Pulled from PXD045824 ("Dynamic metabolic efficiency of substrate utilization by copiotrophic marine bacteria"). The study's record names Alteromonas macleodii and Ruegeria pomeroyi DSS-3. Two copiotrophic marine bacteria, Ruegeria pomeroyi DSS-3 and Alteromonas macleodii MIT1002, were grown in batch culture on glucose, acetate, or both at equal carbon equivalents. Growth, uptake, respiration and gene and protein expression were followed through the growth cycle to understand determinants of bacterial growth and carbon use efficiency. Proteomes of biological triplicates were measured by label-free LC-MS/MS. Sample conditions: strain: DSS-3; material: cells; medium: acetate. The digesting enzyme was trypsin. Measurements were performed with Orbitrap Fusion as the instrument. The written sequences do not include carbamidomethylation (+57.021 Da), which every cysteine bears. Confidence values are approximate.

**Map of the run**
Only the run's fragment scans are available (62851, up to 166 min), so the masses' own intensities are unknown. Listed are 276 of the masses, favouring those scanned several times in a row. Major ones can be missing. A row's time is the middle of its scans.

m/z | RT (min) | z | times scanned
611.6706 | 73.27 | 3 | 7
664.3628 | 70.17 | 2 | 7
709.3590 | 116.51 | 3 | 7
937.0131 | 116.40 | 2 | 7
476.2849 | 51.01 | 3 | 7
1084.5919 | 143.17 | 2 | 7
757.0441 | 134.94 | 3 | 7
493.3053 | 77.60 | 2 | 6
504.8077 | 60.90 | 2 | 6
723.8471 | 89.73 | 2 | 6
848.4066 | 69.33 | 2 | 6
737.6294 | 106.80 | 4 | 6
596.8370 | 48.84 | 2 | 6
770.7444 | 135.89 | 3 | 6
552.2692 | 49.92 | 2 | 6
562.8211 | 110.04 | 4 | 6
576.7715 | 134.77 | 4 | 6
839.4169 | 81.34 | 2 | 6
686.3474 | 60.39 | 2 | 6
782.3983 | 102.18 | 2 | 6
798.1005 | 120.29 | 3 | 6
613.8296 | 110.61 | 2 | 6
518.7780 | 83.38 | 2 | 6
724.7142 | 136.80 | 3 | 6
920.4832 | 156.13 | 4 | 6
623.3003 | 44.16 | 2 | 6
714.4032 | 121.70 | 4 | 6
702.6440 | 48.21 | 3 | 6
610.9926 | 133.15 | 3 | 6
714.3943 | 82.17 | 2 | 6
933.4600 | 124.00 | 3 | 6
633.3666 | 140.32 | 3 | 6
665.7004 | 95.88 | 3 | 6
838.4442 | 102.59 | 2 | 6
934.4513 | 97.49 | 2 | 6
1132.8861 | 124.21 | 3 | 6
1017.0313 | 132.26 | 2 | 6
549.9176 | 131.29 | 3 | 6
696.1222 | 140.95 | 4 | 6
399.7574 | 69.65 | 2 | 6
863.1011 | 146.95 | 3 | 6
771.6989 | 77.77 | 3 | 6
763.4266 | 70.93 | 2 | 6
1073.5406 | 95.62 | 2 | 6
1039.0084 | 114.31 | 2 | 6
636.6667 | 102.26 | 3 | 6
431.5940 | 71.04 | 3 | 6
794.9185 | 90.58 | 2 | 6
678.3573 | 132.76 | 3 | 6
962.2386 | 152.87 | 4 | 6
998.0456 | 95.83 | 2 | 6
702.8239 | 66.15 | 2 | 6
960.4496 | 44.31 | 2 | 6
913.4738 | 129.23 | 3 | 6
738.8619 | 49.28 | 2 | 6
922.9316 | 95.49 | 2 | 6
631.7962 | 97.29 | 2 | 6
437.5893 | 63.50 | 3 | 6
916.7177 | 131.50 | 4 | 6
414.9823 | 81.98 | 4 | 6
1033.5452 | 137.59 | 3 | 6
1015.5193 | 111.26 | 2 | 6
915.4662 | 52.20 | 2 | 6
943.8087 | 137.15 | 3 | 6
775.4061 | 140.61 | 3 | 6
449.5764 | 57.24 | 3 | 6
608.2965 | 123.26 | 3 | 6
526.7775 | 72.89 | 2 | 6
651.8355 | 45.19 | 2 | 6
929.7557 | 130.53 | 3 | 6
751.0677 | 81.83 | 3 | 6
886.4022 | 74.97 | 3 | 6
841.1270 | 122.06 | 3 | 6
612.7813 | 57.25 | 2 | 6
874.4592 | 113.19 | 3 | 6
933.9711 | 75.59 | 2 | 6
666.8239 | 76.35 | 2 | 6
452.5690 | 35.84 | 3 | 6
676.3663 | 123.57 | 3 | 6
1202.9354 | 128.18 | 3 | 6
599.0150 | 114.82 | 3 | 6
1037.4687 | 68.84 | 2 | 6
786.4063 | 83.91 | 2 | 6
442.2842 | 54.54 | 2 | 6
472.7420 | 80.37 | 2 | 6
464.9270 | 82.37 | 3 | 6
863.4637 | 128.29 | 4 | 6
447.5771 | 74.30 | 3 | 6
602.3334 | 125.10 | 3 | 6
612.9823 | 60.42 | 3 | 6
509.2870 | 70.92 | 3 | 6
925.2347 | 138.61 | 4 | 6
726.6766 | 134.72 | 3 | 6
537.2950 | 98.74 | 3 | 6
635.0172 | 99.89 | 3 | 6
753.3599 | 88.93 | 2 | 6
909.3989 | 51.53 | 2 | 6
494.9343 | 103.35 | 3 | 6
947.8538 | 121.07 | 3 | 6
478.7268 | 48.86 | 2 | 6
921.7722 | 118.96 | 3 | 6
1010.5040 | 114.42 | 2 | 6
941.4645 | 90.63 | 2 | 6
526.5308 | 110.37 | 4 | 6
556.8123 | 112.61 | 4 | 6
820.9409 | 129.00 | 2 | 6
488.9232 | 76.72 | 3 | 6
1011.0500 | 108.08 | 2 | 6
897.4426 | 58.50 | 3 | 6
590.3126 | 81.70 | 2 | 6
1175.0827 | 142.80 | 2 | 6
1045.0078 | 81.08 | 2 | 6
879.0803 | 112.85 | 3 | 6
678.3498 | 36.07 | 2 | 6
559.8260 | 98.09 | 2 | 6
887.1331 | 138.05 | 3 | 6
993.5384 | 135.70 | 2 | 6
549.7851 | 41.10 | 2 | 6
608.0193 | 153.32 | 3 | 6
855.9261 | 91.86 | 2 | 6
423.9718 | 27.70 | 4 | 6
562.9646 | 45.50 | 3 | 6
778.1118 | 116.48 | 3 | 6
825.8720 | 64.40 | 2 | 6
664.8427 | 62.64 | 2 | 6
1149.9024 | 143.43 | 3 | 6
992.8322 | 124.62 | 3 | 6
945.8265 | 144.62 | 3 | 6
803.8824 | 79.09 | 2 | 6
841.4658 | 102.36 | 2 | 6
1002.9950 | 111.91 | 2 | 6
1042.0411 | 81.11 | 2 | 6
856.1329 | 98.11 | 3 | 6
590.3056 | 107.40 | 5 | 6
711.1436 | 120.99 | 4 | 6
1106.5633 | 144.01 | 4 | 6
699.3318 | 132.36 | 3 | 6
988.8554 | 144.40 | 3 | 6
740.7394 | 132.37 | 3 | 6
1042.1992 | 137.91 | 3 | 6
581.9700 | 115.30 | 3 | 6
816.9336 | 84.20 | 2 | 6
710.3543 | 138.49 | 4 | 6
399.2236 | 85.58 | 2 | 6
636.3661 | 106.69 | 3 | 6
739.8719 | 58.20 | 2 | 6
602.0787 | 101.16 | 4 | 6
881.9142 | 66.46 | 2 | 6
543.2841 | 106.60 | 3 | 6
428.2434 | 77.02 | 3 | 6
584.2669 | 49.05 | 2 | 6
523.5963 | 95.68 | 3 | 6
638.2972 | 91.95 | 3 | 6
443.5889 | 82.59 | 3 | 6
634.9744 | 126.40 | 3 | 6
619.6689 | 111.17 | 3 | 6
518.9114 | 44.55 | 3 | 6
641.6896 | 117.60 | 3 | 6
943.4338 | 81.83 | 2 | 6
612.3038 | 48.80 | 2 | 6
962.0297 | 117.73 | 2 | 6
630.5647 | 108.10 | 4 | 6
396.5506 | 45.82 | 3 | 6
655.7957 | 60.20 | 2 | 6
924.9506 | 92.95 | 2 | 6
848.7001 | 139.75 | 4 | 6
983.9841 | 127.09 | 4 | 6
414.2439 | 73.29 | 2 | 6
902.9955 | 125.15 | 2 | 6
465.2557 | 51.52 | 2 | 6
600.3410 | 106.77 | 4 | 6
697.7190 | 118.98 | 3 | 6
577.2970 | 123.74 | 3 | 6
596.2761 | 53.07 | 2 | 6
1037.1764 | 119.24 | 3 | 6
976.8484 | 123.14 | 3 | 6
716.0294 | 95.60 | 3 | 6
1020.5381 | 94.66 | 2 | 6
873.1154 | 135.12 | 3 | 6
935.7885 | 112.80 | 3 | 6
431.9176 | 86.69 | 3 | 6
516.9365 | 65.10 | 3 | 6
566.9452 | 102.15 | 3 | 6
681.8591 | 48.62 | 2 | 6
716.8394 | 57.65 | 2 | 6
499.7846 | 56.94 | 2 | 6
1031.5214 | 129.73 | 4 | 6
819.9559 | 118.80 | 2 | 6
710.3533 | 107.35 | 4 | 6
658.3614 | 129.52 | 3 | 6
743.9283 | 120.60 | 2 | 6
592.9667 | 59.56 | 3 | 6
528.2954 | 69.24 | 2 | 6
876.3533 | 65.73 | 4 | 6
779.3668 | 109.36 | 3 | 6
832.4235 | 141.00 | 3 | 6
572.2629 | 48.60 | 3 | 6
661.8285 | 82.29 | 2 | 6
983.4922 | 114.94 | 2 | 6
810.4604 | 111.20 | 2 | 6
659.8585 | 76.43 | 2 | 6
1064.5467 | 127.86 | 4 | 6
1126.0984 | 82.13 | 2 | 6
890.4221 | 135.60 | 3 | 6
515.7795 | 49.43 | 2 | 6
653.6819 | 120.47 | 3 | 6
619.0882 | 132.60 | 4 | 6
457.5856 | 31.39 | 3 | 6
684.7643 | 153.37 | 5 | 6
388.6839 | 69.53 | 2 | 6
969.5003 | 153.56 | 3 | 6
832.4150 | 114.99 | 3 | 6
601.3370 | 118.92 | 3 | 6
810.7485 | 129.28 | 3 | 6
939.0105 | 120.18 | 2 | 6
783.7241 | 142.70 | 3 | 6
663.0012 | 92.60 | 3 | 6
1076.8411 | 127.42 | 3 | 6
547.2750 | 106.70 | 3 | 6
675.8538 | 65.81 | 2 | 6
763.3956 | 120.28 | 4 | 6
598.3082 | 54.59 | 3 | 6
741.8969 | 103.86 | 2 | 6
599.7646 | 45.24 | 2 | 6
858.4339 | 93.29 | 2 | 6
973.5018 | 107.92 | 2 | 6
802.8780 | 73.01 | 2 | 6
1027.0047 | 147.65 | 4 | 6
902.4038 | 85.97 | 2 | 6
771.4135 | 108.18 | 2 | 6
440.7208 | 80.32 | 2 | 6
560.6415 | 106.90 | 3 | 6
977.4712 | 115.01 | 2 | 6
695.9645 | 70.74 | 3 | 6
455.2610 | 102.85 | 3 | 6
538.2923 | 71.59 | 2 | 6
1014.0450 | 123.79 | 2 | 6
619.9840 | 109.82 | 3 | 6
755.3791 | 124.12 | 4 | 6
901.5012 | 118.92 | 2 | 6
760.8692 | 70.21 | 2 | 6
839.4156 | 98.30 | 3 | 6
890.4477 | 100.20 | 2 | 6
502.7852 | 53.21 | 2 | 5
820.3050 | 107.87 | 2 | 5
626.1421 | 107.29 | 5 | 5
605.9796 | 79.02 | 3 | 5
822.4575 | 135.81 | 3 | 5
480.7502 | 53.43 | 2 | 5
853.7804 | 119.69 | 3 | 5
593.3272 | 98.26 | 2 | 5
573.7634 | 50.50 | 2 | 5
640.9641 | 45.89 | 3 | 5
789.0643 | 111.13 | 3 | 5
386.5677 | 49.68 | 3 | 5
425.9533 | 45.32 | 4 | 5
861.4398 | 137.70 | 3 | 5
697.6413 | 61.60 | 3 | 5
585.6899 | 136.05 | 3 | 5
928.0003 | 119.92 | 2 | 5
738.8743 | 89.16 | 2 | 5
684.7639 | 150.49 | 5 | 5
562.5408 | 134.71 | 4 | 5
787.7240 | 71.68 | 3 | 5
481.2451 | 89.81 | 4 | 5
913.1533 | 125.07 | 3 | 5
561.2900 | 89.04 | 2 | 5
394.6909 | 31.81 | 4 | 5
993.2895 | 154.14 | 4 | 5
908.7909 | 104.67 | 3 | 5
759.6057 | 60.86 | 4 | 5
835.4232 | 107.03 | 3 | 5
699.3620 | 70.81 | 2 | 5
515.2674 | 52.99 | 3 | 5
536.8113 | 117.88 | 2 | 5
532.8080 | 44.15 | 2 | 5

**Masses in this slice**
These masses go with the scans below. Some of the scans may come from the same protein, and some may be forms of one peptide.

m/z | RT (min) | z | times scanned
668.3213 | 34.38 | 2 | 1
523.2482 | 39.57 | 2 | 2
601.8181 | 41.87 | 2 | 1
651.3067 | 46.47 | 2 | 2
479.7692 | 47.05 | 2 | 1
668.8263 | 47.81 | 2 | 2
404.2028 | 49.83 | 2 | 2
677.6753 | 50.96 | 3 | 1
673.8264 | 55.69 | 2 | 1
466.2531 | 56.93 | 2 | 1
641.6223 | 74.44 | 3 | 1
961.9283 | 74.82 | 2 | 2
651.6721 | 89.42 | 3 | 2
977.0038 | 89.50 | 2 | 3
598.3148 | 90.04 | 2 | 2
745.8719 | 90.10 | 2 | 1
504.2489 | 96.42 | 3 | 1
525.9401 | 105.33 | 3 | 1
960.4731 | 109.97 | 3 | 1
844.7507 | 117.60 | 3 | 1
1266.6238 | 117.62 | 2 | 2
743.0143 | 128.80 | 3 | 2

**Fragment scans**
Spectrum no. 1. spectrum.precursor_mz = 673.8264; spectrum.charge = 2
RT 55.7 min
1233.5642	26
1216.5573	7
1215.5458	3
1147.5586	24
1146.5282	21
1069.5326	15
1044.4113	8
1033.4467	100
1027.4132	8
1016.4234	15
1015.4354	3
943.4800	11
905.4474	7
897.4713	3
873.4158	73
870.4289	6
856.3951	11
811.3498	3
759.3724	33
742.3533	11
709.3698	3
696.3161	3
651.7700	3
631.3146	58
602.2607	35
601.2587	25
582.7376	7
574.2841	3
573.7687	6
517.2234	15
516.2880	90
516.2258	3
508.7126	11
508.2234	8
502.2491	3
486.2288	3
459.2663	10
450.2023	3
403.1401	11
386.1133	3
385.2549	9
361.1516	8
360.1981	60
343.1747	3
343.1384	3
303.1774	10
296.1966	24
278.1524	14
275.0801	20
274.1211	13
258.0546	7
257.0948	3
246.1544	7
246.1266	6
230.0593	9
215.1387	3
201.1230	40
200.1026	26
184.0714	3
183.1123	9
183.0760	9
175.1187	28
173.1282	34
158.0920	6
Peak assignments: 1033.4467: y10; 516.2880: y6; 873.4158: y9; 360.1981: y4; 631.3146: y7; 201.1230: b2; 173.1282: a2; 759.3724: y8; 175.1187: y1; 1233.5642: y12; 296.1966: b3-H2O; 1146.5282: y11; 275.0801: int. CN; 517.2234: y10^2; 1016.4234: y10-NH3; 274.1211: int. IC; 508.7126: y10-NH3^2; 403.1401: int. CNQ; 742.3533: y8-NH3; 856.3951: y9-NH3; 303.1774: y3; 459.2663: y5; 183.1123: b2-H2O; 361.1516: int. SIC; 508.2234: y10-H2O^2; 246.1544: y2; 246.1266: int. IC-CO; 158.0920: y1-NH3; 573.7687: y11^2; 516.2258: int. ICNQ; 343.1747: y4-NH3; 1015.4354: y10-H2O; 1215.5458: y12-H2O
Putative peptide: ISICNQDGVGGAR
P(correct): 0.99
Also possible: none close
Protein: Sarcosine oxidase, alpha subunit family (SPO2345, Q5LQY7)

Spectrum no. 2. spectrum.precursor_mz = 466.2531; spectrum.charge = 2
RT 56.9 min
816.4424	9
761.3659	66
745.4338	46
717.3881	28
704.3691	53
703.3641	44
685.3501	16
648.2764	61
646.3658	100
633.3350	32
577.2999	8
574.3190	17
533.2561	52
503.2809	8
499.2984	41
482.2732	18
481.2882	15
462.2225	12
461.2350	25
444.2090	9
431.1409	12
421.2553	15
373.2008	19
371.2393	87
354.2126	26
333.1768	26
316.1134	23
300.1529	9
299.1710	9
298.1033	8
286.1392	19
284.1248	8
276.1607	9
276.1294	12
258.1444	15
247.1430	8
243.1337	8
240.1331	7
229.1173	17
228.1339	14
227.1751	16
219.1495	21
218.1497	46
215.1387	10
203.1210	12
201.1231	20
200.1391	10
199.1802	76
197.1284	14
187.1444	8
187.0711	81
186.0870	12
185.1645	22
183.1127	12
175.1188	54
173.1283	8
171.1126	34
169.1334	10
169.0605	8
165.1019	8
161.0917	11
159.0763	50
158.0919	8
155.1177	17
Peak assignments: 646.3658: y5; 371.2393: y3; 187.0711: b2; 175.1188: y1; 159.0763: a2; 745.4338: y6; 499.2984: y4; 354.2126: y3-NH3; 286.1392: b3; 482.2732: y4-NH3; 258.1444: a3; 481.2882: y4-H2O; 158.0919: y1-NH3; 169.0605: b2-H2O
Putative peptide: GEVFQPVR
P(correct): 0.99
Also possible: none close
Protein: Sarcosine oxidase, alpha subunit family (SPO2345, Q5LQY7)

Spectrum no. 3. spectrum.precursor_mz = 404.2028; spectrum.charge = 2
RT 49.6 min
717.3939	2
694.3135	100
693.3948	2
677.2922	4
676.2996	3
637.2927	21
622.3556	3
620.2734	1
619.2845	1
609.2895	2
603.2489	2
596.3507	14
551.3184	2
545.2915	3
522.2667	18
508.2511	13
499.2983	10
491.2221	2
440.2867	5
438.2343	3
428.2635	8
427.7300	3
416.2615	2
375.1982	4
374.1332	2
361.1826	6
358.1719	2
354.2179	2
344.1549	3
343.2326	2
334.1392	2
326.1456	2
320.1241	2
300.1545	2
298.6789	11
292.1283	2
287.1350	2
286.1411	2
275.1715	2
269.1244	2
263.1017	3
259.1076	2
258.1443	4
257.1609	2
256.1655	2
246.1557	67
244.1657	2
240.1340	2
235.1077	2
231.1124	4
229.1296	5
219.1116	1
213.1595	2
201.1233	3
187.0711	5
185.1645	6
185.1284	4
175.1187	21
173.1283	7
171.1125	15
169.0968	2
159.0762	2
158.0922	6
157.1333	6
Peak assignments: 694.3135: y6; 246.1557: y2; 175.1187: y1; 637.2927: y5; 171.1125: b2; 508.2511: y4; 361.1826: y3; 158.0922: y1-NH3; 229.1296: y2-NH3; 187.0711: int. GE; 677.2922: y6-NH3; 676.2996: y6-H2O; 263.1017: int. FD; 344.1549: y3-NH3; 159.0762: int. GE-CO; 491.2221: y4-NH3; 334.1392: int. GEF; 300.1545: b3; 235.1077: int. FD-CO; 619.2845: y5-H2O
Putative peptide: IGEFDAR
P(correct): 0.99
Also possible: none close
Protein: Sarcosine oxidase, alpha subunit family (SPO2345, Q5LQY7)

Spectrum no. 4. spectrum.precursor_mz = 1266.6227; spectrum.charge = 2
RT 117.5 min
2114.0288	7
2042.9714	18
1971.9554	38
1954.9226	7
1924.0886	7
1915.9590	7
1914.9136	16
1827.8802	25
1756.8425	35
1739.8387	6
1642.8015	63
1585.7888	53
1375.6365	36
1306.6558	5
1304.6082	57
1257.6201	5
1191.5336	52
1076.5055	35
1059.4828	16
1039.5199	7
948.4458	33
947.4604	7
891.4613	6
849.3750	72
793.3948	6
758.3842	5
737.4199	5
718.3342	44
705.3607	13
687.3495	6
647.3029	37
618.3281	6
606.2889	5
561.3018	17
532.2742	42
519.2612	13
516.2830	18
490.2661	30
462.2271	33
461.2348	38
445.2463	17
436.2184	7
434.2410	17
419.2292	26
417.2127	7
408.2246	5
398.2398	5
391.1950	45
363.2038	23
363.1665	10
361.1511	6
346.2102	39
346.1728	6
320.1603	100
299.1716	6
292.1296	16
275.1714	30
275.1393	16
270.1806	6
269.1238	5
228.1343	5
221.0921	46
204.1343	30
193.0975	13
Peak assignments: 320.1603: b3; 849.3750: y9; 1642.8015: y17; 1304.6082: y13; 1585.7888: y16; 1191.5336: y12; 221.0921: b2; 718.3342: y8; 532.2742: y6; 346.2102: y4; 1971.9554: y21; 461.2348: y5; 647.3029: y7; 1375.6365: y14; 1076.5055: y11; 1756.8425: y18; 948.4458: y10; 275.1714: y3; 204.1343: y2; 490.2661: b5; 419.2292: b4; 1827.8802: y19; 2042.9714: y22; 561.3018: b6; 1914.9136: y20; 1059.4828: y11-NH3; 705.3607: b8; 193.0975: a2; 1954.9226: y21-NH3; 2114.0288: y23; 947.4604: b11; 687.3495: b8-H2O; 618.3281: b7; 1739.8387: y18-NH3; 270.1806: int. VVA; 299.1716: int. VAAG; 793.3948: y16^2; 269.1238: int. NGP; 1257.6201: p-H2O^2; 228.1343: int. QV; 758.3842: b9-H2O
Putative peptide: GYVVAAGSANGPLALDQVMADADAAGK
P(correct): 0.99
Also possible: none close
Protein: Sarcosine oxidase, alpha subunit family (SPO2345, Q5LQY7)

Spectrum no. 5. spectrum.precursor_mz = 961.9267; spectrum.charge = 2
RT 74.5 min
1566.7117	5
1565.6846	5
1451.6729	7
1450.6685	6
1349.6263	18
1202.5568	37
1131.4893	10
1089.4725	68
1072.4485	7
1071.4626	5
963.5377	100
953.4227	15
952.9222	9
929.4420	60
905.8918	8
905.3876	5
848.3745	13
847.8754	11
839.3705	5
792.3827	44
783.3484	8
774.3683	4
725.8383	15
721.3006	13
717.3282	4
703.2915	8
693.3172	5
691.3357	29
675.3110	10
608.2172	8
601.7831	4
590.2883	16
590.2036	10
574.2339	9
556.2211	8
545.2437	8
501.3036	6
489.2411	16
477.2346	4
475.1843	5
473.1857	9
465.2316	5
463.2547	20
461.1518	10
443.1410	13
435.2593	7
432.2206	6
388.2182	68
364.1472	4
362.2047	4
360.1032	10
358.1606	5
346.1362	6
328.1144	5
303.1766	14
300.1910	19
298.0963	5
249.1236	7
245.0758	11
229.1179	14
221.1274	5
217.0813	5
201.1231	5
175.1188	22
Peak assignments: 1089.4725: y10; 929.4420: y9; 792.3827: y8; 1202.5568: y11; 691.3357: y7; 175.1188: y1; 1349.6263: y12; 590.2883: y6; 489.2411: y5; 725.8383: y13^2; 953.4227: p-NH3^2; 229.1179: b2; 848.3745: y15^2 isotope; 721.3006: b6; 847.8754: y15^2; 245.0758: int. DE; 461.1518: int. DEDT; 360.1032: int. DED; 675.3110: y12^2; 473.1857: b4; 574.2339: b5; 952.9222: p-H2O^2; 545.2437: y10^2; 703.2915: b6-H2O; 905.8918: y16^2 isotope; 783.3484: y14^2; 556.2211: b5-H2O; 1072.4485: y10-NH3; 1451.6729: y13 isotope; 249.1236: int. TF; 1450.6685: y13; 346.1362: int. DTF-H2O; 432.2206: y4; 358.1606: b3; 1071.4626: y10-H2O; 201.1231: a2; 1565.6846: y14; 905.3876: y16^2; 298.0963: int. CH; 217.0813: int. DT; 221.1274: int. TF-CO; 477.2346: int. DTFL; 364.1472: int. DTF; 774.3683: y8-H2O; 601.7831: y11^2; 362.2047: int. TFL; 717.3282: y13-NH3^2
Putative peptide: IDEDTFLCHTTTGGAER
P(correct): 0.99
Also possible: none close
Protein: Sarcosine oxidase, alpha subunit family (SPO2345, Q5LQY7)

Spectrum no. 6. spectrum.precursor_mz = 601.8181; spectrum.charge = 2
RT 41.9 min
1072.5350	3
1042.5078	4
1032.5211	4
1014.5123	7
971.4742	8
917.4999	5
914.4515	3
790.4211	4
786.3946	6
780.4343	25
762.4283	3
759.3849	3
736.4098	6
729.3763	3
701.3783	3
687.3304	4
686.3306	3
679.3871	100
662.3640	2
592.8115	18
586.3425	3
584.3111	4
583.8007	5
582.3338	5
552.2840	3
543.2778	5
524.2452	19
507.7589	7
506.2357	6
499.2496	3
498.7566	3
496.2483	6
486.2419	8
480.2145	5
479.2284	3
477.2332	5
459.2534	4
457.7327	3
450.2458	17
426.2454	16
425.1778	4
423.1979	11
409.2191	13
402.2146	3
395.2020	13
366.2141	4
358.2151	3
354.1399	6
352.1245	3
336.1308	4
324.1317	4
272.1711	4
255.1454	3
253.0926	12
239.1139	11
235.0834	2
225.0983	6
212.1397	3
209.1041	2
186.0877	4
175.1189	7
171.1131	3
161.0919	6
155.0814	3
Peak assignments: 679.3871: y7; 780.4343: y8; 524.2452: b5; 592.8115: p-H2O^2; 450.2458: y9-H2O^2; 426.2454: y4; 409.2191: y4-NH3; 395.2020: a4; 253.0926: int. DH; 239.1139: int. HT; 423.1979: b4; 1014.5123: y10-H2O; 175.1189: y1; 507.7589: y10-H2O^2; 354.1399: int. DHT; 225.0983: int. DH-CO; 496.2483: a5; 506.2357: b5-H2O; 543.2778: y11-H2O^2; 582.3338: y6; 917.4999: y9; 272.1711: y2; 459.2534: y9^2; 324.1317: int. ADH; 1032.5211: y10; 336.1308: int. DHT-H2O; 425.1778: int. ADHT; 255.1454: y2-NH3; 762.4283: y8-H2O; 171.1131: b2; 759.3849: b8-H2O; 552.2840: y11^2; 155.0814: int. PG; 662.3640: y7-NH3
Putative peptide: VADHTPGVPGPR
P(correct): 0.99
Also possible: none close
Protein: Sarcosine oxidase, alpha subunit family (SPO2345, Q5LQY7)

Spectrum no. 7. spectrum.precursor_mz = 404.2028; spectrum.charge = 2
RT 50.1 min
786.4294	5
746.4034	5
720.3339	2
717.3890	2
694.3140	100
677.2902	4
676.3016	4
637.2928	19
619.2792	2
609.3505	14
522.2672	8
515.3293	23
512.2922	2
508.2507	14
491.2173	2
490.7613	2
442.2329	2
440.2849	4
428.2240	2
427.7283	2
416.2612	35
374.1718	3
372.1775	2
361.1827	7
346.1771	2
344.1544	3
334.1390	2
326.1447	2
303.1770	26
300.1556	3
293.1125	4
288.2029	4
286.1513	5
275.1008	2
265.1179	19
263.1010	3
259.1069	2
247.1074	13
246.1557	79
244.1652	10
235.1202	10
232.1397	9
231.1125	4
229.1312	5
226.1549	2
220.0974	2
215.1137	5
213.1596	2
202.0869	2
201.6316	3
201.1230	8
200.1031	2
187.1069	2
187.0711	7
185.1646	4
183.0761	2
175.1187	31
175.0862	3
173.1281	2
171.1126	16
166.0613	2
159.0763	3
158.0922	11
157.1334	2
The same precursor as scan 3 and at about the same time. Shared peaks include scan 3's b2, b3, y1, y2, y3, y4, y5 and y6.
Peak assignments: 694.3140: y6; 246.1557: y2; 175.1187: y1; 637.2928: y5; 171.1126: b2; 508.2507: y4; 158.0922: y1-NH3; 361.1827: y3; 187.0711: int. GE; 229.1312: y2-NH3; 677.2902: y6-NH3; 676.3016: y6-H2O; 159.0763: int. GE-CO; 263.1010: int. FD; 300.1556: b3; 344.1544: y3-NH3; 619.2792: y5-H2O; 334.1390: int. GEF
Putative peptide: IGEFDAR
P(correct): 0.99
Also possible: none close
Protein: Sarcosine oxidase, alpha subunit family (SPO2345, Q5LQY7)

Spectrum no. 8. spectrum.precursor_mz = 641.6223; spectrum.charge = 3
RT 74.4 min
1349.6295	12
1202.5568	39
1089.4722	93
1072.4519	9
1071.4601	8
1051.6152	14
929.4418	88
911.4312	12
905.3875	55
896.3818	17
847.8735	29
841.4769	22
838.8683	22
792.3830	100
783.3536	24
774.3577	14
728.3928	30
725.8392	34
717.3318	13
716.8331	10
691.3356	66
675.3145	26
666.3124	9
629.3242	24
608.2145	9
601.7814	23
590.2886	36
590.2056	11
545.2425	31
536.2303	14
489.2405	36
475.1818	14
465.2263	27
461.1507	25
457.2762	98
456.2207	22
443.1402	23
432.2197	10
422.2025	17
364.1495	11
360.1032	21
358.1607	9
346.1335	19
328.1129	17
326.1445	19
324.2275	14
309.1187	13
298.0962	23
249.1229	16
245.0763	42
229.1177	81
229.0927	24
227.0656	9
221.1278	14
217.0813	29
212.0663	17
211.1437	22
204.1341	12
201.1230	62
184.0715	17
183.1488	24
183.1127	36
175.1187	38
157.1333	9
The same neutral mass as scan 5, at another charge and at about the same time. The peaks in common include scan 5's y11, y11^2, y12, y12^2, y13^2, y14^2, y15^2 and y16^2.
Peak assignments: 792.3830: y8; 1089.4722: y10; 929.4418: y9; 229.1177: b2; 691.3356: y7; 201.1230: a2; 905.3875: y16^2; 245.0763: int. DE; 1202.5568: y11; 175.1187: y1; 489.2405: y5; 590.2886: y6; 725.8392: y13^2; 545.2425: y10^2; 847.8735: y15^2; 217.0813: int. DT; 465.2263: y9^2; 675.3145: y12^2; 461.1507: int. DEDT; 783.3536: y14^2; 601.7814: y11^2; 298.0962: int. CH; 456.2207: y9-H2O^2; 838.8683: y15-H2O^2; 360.1032: int. DED; 896.3818: y16-H2O^2; 249.1229: int. TF; 536.2303: y10-H2O^2; 221.1278: int. TF-CO; 717.3318: y13-NH3^2; 1349.6295: y12; 911.4312: y9-H2O; 364.1495: int. DTF; 716.8331: y13-H2O^2; 432.2197: y4; 1072.4519: y10-NH3; 666.3124: y12-H2O^2; 358.1607: b3; 227.0656: int. DE-H2O; 1071.4601: y10-H2O
Putative peptide: IDEDTFLCHTTTGGAER
P(correct): 0.99
Also possible: none close
Protein: Sarcosine oxidase, alpha subunit family (SPO2345, Q5LQY7)
Looks chimeric with: NNPLLVGDPGVGK/2 at m/z 640.35, with 204.1341: y2; 229.0927: b2; 326.1445: b3; 457.2762: y5; 629.3242: y7; 728.3928: y8; 841.4769: y9; 1051.6152: y11

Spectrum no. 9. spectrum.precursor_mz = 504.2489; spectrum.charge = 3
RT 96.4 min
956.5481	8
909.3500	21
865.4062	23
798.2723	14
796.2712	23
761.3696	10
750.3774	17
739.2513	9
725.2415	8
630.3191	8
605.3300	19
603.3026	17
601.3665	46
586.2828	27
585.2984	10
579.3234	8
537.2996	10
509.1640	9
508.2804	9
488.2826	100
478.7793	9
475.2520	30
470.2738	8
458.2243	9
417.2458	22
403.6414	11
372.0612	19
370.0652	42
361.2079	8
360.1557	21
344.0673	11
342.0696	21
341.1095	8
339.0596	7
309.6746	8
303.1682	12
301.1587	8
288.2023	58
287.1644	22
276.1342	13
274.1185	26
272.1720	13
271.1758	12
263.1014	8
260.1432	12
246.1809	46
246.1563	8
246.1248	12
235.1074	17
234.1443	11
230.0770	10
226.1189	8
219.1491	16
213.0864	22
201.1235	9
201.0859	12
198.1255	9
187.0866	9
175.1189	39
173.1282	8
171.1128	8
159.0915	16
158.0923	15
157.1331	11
Peak assignments: 246.1809: y2; 475.2520: y4; 586.2828: y5-NH3; 865.4062: y7; 750.3774: y6; 603.3026: y5; 159.0915: immonium W; 260.1432: b2; 585.2984: y5-H2O; 761.3696: b6; 458.2243: y4-NH3; 361.2079: y3
Putative peptide: MKSWLDFQNDVK
P(correct): 0.99
Also possible: none close
Protein: Sarcosine oxidase, alpha subunit family (SPO2345, Q5LQY7)

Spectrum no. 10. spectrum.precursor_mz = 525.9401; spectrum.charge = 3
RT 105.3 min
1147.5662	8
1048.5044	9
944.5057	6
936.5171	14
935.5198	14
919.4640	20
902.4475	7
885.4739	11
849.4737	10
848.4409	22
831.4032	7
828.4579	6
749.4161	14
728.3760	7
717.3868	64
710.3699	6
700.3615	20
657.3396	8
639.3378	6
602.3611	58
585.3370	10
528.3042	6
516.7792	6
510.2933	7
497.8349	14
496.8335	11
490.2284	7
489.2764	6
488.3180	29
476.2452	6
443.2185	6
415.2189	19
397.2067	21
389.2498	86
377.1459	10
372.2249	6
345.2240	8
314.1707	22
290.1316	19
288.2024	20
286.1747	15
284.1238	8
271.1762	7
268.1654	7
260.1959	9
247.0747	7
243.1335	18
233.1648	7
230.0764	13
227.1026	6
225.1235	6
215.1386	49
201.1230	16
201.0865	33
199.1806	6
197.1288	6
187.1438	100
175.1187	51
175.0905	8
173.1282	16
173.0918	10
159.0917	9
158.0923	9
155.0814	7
Peak assignments: 187.1438: a2; 389.2498: y3; 717.3868: y6; 602.3611: y5; 175.1187: y1; 215.1386: b2; 201.0865: int. AE; 488.3180: y4; 314.1707: int. LAE; 397.2067: b4-H2O; 288.2024: y2; 919.4640: y8; 700.3615: y6-NH3; 415.2189: b4; 243.1335: int. EL; 201.1230: int. VT; 173.1282: int. VT-CO; 286.1747: b3; 230.0764: int. DN; 173.0918: int. AE-CO; 585.3370: y5-NH3; 158.0923: y1-NH3; 1048.5044: y9; 657.3396: b6; 247.0747: int. MD; 831.4032: y7-NH3; 510.2933: b5-H2O; 271.1762: y2-NH3; 268.1654: b3-H2O; 728.3760: b7; 372.2249: y3-NH3; 197.1288: b2-H2O; 528.3042: b5; 639.3378: b6-H2O; 225.1235: int. EL-H2O; 710.3699: b7-H2O
Putative peptide: TLAELEAMDNVTLR
P(correct): 0.99
Also possible: none close
Protein: Sarcosine oxidase, alpha subunit family (SPO2345, Q5LQY7)

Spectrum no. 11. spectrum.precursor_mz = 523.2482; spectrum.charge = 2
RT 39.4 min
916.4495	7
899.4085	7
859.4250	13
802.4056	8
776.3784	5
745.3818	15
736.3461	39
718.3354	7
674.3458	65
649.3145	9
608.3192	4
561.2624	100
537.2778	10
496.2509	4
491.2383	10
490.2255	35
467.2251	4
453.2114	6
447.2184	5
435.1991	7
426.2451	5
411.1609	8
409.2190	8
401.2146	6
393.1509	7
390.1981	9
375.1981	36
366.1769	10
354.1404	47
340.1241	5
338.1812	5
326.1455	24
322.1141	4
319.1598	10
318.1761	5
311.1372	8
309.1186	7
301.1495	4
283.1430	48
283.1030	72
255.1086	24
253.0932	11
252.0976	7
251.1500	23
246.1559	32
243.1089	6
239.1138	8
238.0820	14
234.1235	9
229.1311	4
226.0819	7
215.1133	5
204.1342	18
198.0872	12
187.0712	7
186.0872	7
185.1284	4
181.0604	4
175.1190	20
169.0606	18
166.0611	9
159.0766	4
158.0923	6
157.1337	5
Peak assignments: 561.2624: y5; 283.1030: b4-H2O; 674.3458: y6; 354.1404: b5-H2O; 375.1981: y3; 490.2255: y4; 246.1559: y2; 175.1190: y1; 169.0606: b2-H2O; 745.3818: y7; 859.4250: y9; 802.4056: y8; 916.4495: y10; 226.0819: b3-H2O; 186.0872: int. GGA; 187.0712: b2; 158.0923: y1-NH3; 243.1089: int. GGGA; 157.1337: int. AL-CO; 185.1284: int. AL; 229.1311: y2-NH3; 467.2251: b6-H2O; 159.0766: a2
Putative peptide: EGGGALADEAR
P(correct): 0.99
Also possible: none close
Protein: Sarcosine oxidase, alpha subunit family (SPO2345, Q5LQY7)
Looks chimeric with: FYSGTTADGK/2 at m/z 523.74, with 204.1342: y2; 311.1372: b2; 319.1598: y3; 390.1981: y4; 649.3145: y7; 736.3461: y8; 899.4085: y9

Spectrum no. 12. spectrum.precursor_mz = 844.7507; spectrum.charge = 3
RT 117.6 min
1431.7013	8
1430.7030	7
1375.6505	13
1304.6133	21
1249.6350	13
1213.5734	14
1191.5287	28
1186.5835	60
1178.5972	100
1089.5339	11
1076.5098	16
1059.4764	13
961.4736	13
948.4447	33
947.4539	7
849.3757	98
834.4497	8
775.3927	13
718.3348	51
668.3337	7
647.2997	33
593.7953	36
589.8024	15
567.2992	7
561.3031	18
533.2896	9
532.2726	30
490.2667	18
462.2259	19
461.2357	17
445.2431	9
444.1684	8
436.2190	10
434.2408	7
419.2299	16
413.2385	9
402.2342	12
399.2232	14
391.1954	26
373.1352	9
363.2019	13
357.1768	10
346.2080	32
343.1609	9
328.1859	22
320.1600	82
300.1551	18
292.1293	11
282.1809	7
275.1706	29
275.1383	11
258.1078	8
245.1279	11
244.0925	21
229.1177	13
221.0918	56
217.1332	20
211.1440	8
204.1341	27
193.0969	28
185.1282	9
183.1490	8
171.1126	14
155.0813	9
The same neutral mass as scan 4, at another charge and at about the same time. Shared peaks include that scan's y7, y8, y9, y10, y11, y12, y13 and y14.
Peak assignments: 849.3757: y9; 320.1600: b3; 221.0918: b2; 718.3348: y8; 948.4447: y10; 647.2997: y7; 346.2080: y4; 532.2726: y6; 275.1706: y3; 193.0969: a2; 1191.5287: y12; 204.1341: y2; 244.0925: int. DQ; 1304.6133: y13; 490.2667: b5; 561.3031: b6; 300.1551: int. ALD; 461.2357: y5; 419.2299: b4; 1076.5098: y11; 171.1126: int. VA; 229.1177: int. LD; 1059.4764: y11-NH3; 1375.6505: y14; 357.1768: int. LDQ; 373.1352: int. ADAD; 413.2385: int. LALD; 343.1609: int. DQV; 185.1282: int. LA; 155.0813: int. GP; 183.1490: int. PL-CO; 258.1078: int. ADA; 211.1440: int. PL; 947.4539: b11; 282.1809: int. PLA
Putative peptide: GYVVAAGSANGPLALDQVMADADAAGK
P(correct): 0.99
Also possible: none close
Protein: Sarcosine oxidase, alpha subunit family (SPO2345, Q5LQY7)

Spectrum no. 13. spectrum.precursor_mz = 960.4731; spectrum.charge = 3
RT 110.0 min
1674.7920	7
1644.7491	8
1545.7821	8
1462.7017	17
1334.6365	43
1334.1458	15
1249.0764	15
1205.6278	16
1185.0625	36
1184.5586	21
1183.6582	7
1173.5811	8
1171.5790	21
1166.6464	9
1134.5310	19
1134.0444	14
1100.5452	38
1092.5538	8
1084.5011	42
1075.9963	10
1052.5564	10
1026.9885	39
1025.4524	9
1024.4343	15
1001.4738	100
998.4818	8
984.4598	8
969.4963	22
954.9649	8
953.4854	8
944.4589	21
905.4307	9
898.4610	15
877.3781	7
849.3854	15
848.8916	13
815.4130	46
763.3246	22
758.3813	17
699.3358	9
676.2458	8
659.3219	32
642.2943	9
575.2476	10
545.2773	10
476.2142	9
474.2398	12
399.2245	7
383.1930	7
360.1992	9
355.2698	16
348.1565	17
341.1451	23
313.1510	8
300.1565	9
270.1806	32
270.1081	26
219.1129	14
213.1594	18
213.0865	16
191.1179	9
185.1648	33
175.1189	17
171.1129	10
Peak assignments: 1001.4738: y10; 815.4130: y8; 1334.6365: y13; 1084.5011: y22^2; 1026.9885: y21^2; 1100.5452: y11; 1185.0625: y24^2 isotope; 185.1648: a2; 659.3219: y6; 270.1806: b3; 1171.5790: y12; 944.4589: y9; 1184.5586: y24^2; 213.1594: b2; 1462.7017: y15; 175.1189: y1; 758.3813: y7; 1249.0764: y25^2; 1334.1458: y27^2; 1134.0444: y23^2; 848.8916: y17^2; 474.2398: y4; 1075.9963: y22-NH3^2; 1052.5564: b11-H2O; 545.2773: y5; 171.1129: int. GL; 905.4307: y18^2; 360.1992: y3; 300.1565: int. GLE; 642.2943: y6-NH3; 1545.7821: b16; 984.4598: y10-NH3; 953.4854: b10-H2O; 954.9649: y19^2; 998.4818: y20^2; 1183.6582: b12; 399.2245: int. VGLE
Putative peptide: LVGLETVDGSVLPDGAYAVGEGVNANGQR, carrying a sodium ion in place of a proton (+21.982 Da) at an undetermined site
P(correct): 0.90
Also possible: none close
Protein: Sarcosine oxidase, alpha subunit family (SPO2345, Q5LQY7)

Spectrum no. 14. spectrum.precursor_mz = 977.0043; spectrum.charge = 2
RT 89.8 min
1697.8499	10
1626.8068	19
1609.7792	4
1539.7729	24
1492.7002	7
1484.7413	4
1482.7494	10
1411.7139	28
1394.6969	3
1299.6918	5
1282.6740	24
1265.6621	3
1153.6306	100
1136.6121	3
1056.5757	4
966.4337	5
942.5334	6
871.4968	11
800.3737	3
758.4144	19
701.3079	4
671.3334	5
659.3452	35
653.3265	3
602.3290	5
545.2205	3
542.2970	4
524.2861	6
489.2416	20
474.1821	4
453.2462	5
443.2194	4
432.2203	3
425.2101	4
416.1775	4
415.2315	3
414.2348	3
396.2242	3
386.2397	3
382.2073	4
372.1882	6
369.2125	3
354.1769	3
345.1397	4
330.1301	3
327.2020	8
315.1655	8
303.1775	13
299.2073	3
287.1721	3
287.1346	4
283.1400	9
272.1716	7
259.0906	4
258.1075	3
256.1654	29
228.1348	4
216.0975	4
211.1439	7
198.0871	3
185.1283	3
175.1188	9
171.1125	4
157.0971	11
Peak assignments: 1153.6306: y12; 659.3452: y7; 256.1654: b3; 1411.7139: y14; 1282.6740: y13; 1539.7729: y16; 489.2416: y5; 1626.8068: y17; 758.4144: y8; 303.1775: y3; 871.4968: y9; 157.0971: b2; 1482.7494: y15; 1697.8499: y18; 175.1188: y1; 283.1400: int. PNA; 327.2020: b4; 315.1655: int. VASG; 942.5334: y10; 524.2861: b7-H2O; 671.3334: b8; 453.2462: b6-H2O; 602.3290: y6; 287.1346: int. ASGA; 216.0975: int. ASG; 542.2970: b7; 345.1397: int. SGAE; 1056.5757: y11; 1609.7792: y17-NH3; 171.1125: int. VA; 259.0906: int. EE; 228.1348: int. GLG; 185.1283: int. AL; 414.2348: b5; 1394.6969: y14-NH3; 1136.6121: y12-NH3; 386.2397: a5; 396.2242: b5-H2O; 800.3737: b9; 432.2203: y4; 653.3265: b8-H2O; 198.0871: int. ASG-H2O; 299.2073: a4; 258.1075: int. GAE; 330.1301: int. AEE
Putative peptide: GVVASGAEEPNALVGLGEGAR
P(correct): 0.99
Also possible: none close
Protein: Sarcosine oxidase, alpha subunit family (SPO2345, Q5LQY7)

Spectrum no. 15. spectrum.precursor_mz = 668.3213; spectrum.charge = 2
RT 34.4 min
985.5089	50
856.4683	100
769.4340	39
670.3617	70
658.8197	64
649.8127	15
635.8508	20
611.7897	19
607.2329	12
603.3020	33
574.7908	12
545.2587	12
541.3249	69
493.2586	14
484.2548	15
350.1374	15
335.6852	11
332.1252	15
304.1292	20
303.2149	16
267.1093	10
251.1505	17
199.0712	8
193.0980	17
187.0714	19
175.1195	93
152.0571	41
Peak assignments: 856.4683: y7; 175.1195: y1; 670.3617: y5; 541.3249: y4; 658.8197: p-H2O^2; 985.5089: y8; 769.4340: y6; 603.3020: y10^2; 187.0714: b2; 303.2149: y2; 332.1252: b3-H2O; 350.1374: b3; 484.2548: y8-H2O^2; 493.2586: y8^2; 574.7908: y9^2; 335.6852: y5^2; 267.1093: int. EH
Putative peptide: EGYESVEHTKR as its M+1 isotope
P(correct): 0.99
Also possible: none close
Protein: Sarcosine oxidase, alpha subunit family (SPO2345, Q5LQY7)

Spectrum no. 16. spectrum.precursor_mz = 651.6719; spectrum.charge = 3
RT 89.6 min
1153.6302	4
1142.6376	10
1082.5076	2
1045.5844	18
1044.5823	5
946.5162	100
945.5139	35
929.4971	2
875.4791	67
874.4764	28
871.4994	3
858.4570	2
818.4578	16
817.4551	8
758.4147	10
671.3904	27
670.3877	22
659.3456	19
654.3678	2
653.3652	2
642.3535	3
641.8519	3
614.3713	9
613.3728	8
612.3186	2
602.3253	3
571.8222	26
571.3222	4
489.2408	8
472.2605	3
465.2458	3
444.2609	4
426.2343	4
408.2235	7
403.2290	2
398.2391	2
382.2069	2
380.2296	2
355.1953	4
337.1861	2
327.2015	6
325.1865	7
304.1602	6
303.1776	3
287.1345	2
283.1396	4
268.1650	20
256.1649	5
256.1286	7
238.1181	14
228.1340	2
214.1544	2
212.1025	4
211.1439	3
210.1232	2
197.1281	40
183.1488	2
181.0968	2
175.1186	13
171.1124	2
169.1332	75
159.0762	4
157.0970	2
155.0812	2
The same neutral mass as scan 14, in a different charge state and at about the same time. Recurring here: that scan's y1, y3, y5, y6, y7, y8, y9 and y12.
Peak assignments: 659.3456: y7; 175.1186: y1; 758.4147: y8; 489.2408: y5; 327.2015: b4; 256.1649: b3; 1153.6302: y12; 303.1776: y3; 602.3253: y6; 871.4994: y9; 157.0970: b2; 1082.5076: b12
Putative peptide: GVVASGAEEPNALVGLGEGAR
P(correct): 0.90
Also possible: none close
Protein: Sarcosine oxidase, alpha subunit family (SPO2345, Q5LQY7)
Looks chimeric with: GTPVAGFGPLVER/2 at m/z 650.36, with 159.0762: b2; 256.1286: b3; 304.1602: y2; 355.1953: b4; 403.2290: y3; 426.2343: b5; 670.3877: y6; 817.4551: y7; 874.4764: y8; 945.5139: y9; 1044.5823: y10

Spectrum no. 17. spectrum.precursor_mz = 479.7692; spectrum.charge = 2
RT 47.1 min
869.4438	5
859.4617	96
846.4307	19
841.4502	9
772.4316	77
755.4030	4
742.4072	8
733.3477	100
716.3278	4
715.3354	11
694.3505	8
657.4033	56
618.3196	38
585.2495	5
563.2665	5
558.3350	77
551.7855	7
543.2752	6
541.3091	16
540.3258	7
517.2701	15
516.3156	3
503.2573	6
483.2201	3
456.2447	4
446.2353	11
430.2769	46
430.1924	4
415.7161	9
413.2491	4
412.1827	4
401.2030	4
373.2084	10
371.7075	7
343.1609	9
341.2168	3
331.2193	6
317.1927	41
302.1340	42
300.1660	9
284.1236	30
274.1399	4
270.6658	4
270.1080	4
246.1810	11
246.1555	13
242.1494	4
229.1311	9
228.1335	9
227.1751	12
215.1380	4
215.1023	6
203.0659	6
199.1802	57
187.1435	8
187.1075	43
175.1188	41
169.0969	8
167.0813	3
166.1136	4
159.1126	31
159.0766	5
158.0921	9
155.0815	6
Peak assignments: 859.4617: y8; 558.3350: y5; 772.4316: y7; 657.4033: y6; 430.2769: y4; 187.1075: b2; 302.1340: b3; 317.1927: y3; 175.1188: y1; 159.1126: a2; 284.1236: b3-H2O; 541.3091: y5-NH3; 246.1555: y2; 373.2084: a4; 228.1335: int. VQ; 229.1311: y2-NH3; 841.4502: y8-H2O; 158.0921: y1-NH3; 343.1609: int. DVQ; 300.1660: y3-NH3; 169.0969: b2-H2O; 203.0659: int. SD; 215.1023: int. DV; 413.2491: y4-NH3; 430.1924: int. SDVQ; 456.2447: int. DVQL; 755.4030: y7-NH3; 274.1399: a3; 242.1494: int. QL; 401.2030: b4; 341.2168: int. VQL
Putative peptide: VSDVQLAAR
P(correct): 0.99
Also possible: none close
Protein: Sarcosine oxidase, alpha subunit family (SPO2345, Q5LQY7)

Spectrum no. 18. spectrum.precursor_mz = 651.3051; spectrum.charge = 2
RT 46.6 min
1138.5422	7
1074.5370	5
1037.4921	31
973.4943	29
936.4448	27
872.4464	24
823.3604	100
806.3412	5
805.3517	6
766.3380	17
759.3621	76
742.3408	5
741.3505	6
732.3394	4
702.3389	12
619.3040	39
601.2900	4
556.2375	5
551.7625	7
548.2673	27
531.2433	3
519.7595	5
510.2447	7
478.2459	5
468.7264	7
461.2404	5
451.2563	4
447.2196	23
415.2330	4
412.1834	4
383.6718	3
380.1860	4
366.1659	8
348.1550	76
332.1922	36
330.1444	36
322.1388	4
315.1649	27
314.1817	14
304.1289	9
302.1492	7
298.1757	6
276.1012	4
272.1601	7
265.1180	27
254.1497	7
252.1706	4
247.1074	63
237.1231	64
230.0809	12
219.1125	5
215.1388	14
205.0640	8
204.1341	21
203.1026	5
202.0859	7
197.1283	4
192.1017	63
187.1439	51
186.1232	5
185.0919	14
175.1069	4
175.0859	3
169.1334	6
Peak assignments: 823.3604: y8; 348.1550: b3-H2O; 759.3621: y8-CH4SO; 237.1231: a2; 247.1074: b2-H2O; 187.1439: int. TL-CO; 619.3040: y6; 332.1922: y3; 1037.4921: y10; 973.4943: y10-CH4SO; 548.2673: y5; 265.1180: b2; 315.1649: y3-NH3; 936.4448: y9; 872.4464: y9-CH4SO; 447.2196: y4; 204.1341: y2; 766.3380: y7; 314.1817: y3-H2O; 185.0919: int. TT-H2O; 215.1388: int. TL; 702.3389: y7-CH4SO; 205.0640: int. GM[Oxidation]; 366.1659: b3; 254.1497: int. TLG-H2O; 510.2447: y10-H2O^2; 1138.5422: y11; 272.1601: int. TLG; 468.7264: y9^2; 805.3517: y8-H2O; 1074.5370: y11-CH4SO; 203.1026: int. TT; 806.3412: y8-NH3; 186.1232: y2-H2O; 461.2404: b4-H2O; 601.2900: y6-H2O; 197.1283: int. TL-H2O; 412.1834: y8^2; 175.1069: int. TT-CO; 276.1012: int. GM[Oxidation]A; 380.1860: y8-CH4SO^2; 531.2433: y5-NH3; 383.6718: y7^2
Putative peptide: YTTLGM[Oxidation]ATDQGK
P(correct): 0.99
Also possible: none close
Protein: Sarcosine oxidase, alpha subunit family (SPO2345, Q5LQY7)

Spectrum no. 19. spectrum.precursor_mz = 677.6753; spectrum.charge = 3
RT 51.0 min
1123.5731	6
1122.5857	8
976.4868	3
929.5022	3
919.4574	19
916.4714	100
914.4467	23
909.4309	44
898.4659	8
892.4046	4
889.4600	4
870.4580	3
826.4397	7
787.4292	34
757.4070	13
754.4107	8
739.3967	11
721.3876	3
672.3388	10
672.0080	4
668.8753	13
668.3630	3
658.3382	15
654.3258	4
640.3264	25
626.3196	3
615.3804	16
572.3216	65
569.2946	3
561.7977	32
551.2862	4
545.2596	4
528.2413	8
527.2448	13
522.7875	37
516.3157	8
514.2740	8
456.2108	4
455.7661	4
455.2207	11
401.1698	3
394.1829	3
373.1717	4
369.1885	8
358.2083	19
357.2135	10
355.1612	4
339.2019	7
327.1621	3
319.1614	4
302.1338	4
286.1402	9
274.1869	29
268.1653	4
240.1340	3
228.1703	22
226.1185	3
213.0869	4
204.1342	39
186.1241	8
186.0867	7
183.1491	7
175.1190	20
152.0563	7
Peak assignments: 909.4309: b8; 204.1342: y2; 561.7977: y11^2; 640.3264: y7-NH3; 914.4467: b17^2; 455.2207: b8^2; 369.1885: int. RPD; 1122.5857: y11; 186.1241: y2-H2O; 754.4107: y8; 339.2019: int. PLGA; 186.0867: b2; 268.1653: int. PLG; 302.1338: y3-NH3; 319.1614: y3; 672.0080: p-NH3^3; 892.4046: b8-NH3; 373.1717: y4-NH3; 394.1829: b4
Putative peptide: ANAHFRPDPDRPPLGADGK
P(correct): 0.90
Also possible: none close
Protein: Sarcosine oxidase, alpha subunit family (SPO2345, Q5LQY7)

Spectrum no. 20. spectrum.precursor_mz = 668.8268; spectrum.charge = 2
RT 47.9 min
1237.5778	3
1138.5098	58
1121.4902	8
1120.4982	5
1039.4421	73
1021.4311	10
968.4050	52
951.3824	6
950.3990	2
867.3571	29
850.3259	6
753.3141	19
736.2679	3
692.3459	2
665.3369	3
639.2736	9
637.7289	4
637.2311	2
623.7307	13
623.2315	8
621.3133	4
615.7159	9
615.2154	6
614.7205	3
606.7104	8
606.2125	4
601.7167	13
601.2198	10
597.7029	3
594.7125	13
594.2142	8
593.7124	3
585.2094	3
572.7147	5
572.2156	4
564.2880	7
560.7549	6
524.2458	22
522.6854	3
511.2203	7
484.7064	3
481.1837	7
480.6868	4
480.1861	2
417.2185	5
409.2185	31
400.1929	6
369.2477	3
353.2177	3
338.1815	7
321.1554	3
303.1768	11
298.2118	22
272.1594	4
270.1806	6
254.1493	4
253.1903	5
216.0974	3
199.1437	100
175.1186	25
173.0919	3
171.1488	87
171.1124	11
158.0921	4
Peak assignments: 199.1437: b2; 171.1488: a2; 1039.4421: y9; 1138.5098: y10; 968.4050: y8; 409.2185: y3; 867.3571: y7; 175.1186: y1; 298.2118: b3; 524.2458: y4; 753.3141: y6; 171.1124: int. VA; 1021.4311: y9-H2O; 639.2736: y5; 1121.4902: y10-NH3; 338.1815: y2; 511.2203: y9-H2O^2; 560.7549: y10-H2O^2; 270.1806: int. VVA; 850.3259: y7-NH3; 951.3824: y8-NH3; 1120.4982: y10-H2O; 158.0921: y1-NH3; 254.1493: int. VAT-H2O; 272.1594: int. VAT; 216.0974: int. TN; 369.2477: b4; 173.0919: int. AT; 484.7064: y8^2; 321.1554: y2-NH3; 1237.5778: y11; 950.3990: y8-H2O
Putative peptide: VVVATNNDDAYR
P(correct): 0.99
Also possible: none close
Protein: Sarcosine oxidase, alpha subunit family (SPO2345, Q5LQY7)

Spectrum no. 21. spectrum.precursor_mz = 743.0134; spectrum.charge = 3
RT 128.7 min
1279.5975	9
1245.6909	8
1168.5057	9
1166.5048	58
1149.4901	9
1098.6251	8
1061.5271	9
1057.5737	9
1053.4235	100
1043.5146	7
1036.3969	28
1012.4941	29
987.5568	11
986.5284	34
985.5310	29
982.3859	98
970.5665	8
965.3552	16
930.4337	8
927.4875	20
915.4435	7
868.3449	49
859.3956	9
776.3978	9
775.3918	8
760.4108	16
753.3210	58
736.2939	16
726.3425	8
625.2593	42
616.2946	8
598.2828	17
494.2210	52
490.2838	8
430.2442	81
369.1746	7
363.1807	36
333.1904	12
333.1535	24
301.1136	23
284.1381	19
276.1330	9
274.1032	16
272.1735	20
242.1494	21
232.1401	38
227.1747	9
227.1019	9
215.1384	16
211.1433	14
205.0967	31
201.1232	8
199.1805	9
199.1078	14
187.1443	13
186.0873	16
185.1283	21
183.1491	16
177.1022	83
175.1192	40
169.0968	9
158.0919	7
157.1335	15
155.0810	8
Peak assignments: 1053.4235: y9; 982.3859: y8; 177.1022: a2; 753.3210: y6; 1166.5048: y10; 494.2210: y4; 868.3449: y7; 625.2593: y5; 175.1192: y1; 232.1401: y2; 363.1807: y3; 205.0967: b2; 1036.3969: y9-NH3; 333.1535: b3; 301.1136: int. QGD; 185.1283: int. LA; 965.3552: y8-NH3; 736.2939: y6-NH3; 215.1384: int. TL; 186.0873: int. QG; 274.1032: int. GDT; 157.1335: int. LA-CO; 187.1443: int. TL-CO; 859.3956: b9-H2O; 1149.4901: y10-NH3; 1061.5271: b11; 227.1747: int. LL; 1279.5975: y11; 276.1330: int. FQ; 199.1805: int. LL-CO; 930.4337: b10-H2O; 158.0919: y1-NH3; 1043.5146: b11-H2O
Putative peptide: GFQGDTLASALLANDQMMMGR
P(correct): 0.99
Also possible: none close
Protein: Sarcosine oxidase, alpha subunit family (SPO2345, Q5LQY7)

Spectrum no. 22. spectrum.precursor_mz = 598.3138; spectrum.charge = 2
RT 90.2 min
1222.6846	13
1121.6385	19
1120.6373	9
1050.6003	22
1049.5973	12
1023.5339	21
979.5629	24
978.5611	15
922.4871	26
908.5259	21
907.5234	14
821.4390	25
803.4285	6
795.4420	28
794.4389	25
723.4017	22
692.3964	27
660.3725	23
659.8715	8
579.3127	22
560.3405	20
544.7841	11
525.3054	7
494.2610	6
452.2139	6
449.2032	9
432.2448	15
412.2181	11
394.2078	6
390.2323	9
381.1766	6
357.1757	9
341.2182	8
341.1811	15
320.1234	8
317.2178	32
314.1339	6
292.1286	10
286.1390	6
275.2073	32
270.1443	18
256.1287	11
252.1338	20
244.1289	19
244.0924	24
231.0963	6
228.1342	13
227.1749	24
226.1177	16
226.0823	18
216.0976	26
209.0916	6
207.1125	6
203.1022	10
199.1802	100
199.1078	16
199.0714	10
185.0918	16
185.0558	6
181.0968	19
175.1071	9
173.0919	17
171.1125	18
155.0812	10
Peak assignments: 317.2178: y3; 692.3964: y6; 922.4871: y8; 821.4390: y7; 579.3127: y5; 1023.5339: y9; 173.0919: b2; 432.2448: y4; 256.1287: b3-H2O; 155.0812: b2-H2O; 357.1757: b4-H2O; 320.1234: int. FDG; 803.4285: y7-H2O; 286.1390: int. DGL
Putative peptide: ATTTELFDGLK
P(correct): 0.99
Also possible: none close
Protein: Sarcosine oxidase, alpha subunit family (SPO2345, Q5LQY7)

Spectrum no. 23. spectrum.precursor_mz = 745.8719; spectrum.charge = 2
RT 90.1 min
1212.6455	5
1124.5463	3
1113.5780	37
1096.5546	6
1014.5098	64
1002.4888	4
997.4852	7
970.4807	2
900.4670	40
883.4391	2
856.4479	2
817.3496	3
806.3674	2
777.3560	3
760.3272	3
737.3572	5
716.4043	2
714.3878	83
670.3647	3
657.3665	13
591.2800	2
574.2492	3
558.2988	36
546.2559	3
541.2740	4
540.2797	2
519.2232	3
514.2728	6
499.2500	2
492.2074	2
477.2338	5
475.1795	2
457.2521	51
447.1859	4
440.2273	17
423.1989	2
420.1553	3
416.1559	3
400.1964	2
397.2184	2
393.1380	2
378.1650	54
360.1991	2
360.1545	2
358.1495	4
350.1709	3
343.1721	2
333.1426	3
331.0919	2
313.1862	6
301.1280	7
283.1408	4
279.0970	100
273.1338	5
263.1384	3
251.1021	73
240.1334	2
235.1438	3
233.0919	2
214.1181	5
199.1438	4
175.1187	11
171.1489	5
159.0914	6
Peak assignments: 279.0970: b2; 714.3878: y7; 251.1021: a2; 1014.5098: y9; 378.1650: b3; 457.2521: y4; 900.4670: y8; 1113.5780: y10; 558.2988: y5; 440.2273: y4-NH3; 657.3665: y6; 175.1187: y1; 301.1280: int. NW; 997.4852: y9-NH3; 1096.5546: y10-NH3; 159.0914: immonium W; 313.1862: int. VVN; 477.2338: b4; 737.3572: p-NH3^2; 273.1338: int. NW-CO; 214.1181: int. VN; 171.1489: int. VV-CO; 1212.6455: y11; 541.2740: y5-NH3; 283.1408: int. PGQ; 358.1495: int. NWG; 199.1438: int. VV; 760.3272: b6-NH3; 263.1384: int. YV; 777.3560: b6; 817.3496: b7-NH3; 350.1709: a3; 235.1438: int. YV-CO; 574.2492: b5-NH3; 360.1991: y3; 343.1721: y3-NH3; 591.2800: b5; 400.1964: int. VNW; 360.1545: b3-H2O; 883.4391: y8-NH3; 499.2500: y9-NH3^2
Putative peptide: DYVVNWGVTPGQR
P(correct): 0.99
Also possible: none close
Protein: Sarcosine oxidase, alpha subunit family (SPO2345, Q5LQY7)

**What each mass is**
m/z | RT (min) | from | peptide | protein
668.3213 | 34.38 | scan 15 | EGYESVEHTKR as its M+1 isotope | Sarcosine oxidase, alpha subunit family (Q5LQY7)
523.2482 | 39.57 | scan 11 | EGGGALADEAR | Sarcosine oxidase, alpha subunit family (Q5LQY7)
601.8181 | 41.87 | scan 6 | VADHTPGVPGPR | Sarcosine oxidase, alpha subunit family (Q5LQY7)
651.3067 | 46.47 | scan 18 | YTTLGM[Oxidation]ATDQGK | Sarcosine oxidase, alpha subunit family (Q5LQY7)
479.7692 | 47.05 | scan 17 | VSDVQLAAR | Sarcosine oxidase, alpha subunit family (Q5LQY7)
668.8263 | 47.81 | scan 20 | VVVATNNDDAYR | Sarcosine oxidase, alpha subunit family (Q5LQY7)
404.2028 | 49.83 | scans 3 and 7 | IGEFDAR | Sarcosine oxidase, alpha subunit family (Q5LQY7)
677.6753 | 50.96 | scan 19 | ANAHFRPDPDRPPLGADGK | Sarcosine oxidase, alpha subunit family (Q5LQY7)
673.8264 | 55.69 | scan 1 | ISICNQDGVGGAR | Sarcosine oxidase, alpha subunit family (Q5LQY7)
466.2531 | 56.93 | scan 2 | GEVFQPVR | Sarcosine oxidase, alpha subunit family (Q5LQY7)
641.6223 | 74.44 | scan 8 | IDEDTFLCHTTTGGAER | Sarcosine oxidase, alpha subunit family (Q5LQY7)
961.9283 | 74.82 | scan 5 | IDEDTFLCHTTTGGAER | Sarcosine oxidase, alpha subunit family (Q5LQY7)
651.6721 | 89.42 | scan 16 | GVVASGAEEPNALVGLGEGAR | Sarcosine oxidase, alpha subunit family (Q5LQY7)
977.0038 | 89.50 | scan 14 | GVVASGAEEPNALVGLGEGAR | Sarcosine oxidase, alpha subunit family (Q5LQY7)
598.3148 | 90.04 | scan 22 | ATTTELFDGLK | Sarcosine oxidase, alpha subunit family (Q5LQY7)
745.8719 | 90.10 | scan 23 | DYVVNWGVTPGQR | Sarcosine oxidase, alpha subunit family (Q5LQY7)
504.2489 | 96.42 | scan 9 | MKSWLDFQNDVK | Sarcosine oxidase, alpha subunit family (Q5LQY7)
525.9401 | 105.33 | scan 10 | TLAELEAMDNVTLR | Sarcosine oxidase, alpha subunit family (Q5LQY7)
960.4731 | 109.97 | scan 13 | LVGLETVDGSVLPDGAYAVGEGVNANGQR plus a sodium ion in place of a proton (+21.982 Da), site not determined | Sarcosine oxidase, alpha subunit family (Q5LQY7)
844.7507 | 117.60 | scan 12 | GYVVAAGSANGPLALDQVMADADAAGK | Sarcosine oxidase, alpha subunit family (Q5LQY7)
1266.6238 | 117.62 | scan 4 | GYVVAAGSANGPLALDQVMADADAAGK | Sarcosine oxidase, alpha subunit family (Q5LQY7)
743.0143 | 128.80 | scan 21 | GFQGDTLASALLANDQMMMGR | Sarcosine oxidase, alpha subunit family (Q5LQY7)

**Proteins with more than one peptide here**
- Scans 1, 2, 3, 4, 5, 6, 7, 8, 9, 10, 11, 12, 13, 14, 15, 16, 17, 18, 19, 20, 21, 22 and 23: 19 peptides of Sarcosine oxidase, alpha subunit family (SPO2345, Q5LQY7). These scans cover residues 29-49, 58-78, 85-95, 228-241, 261-272, 312-336, 357-367, 391-403, 436-481, 523-566, 610-617, 725-741, 810-816 and 918-946 of its 1010 residues.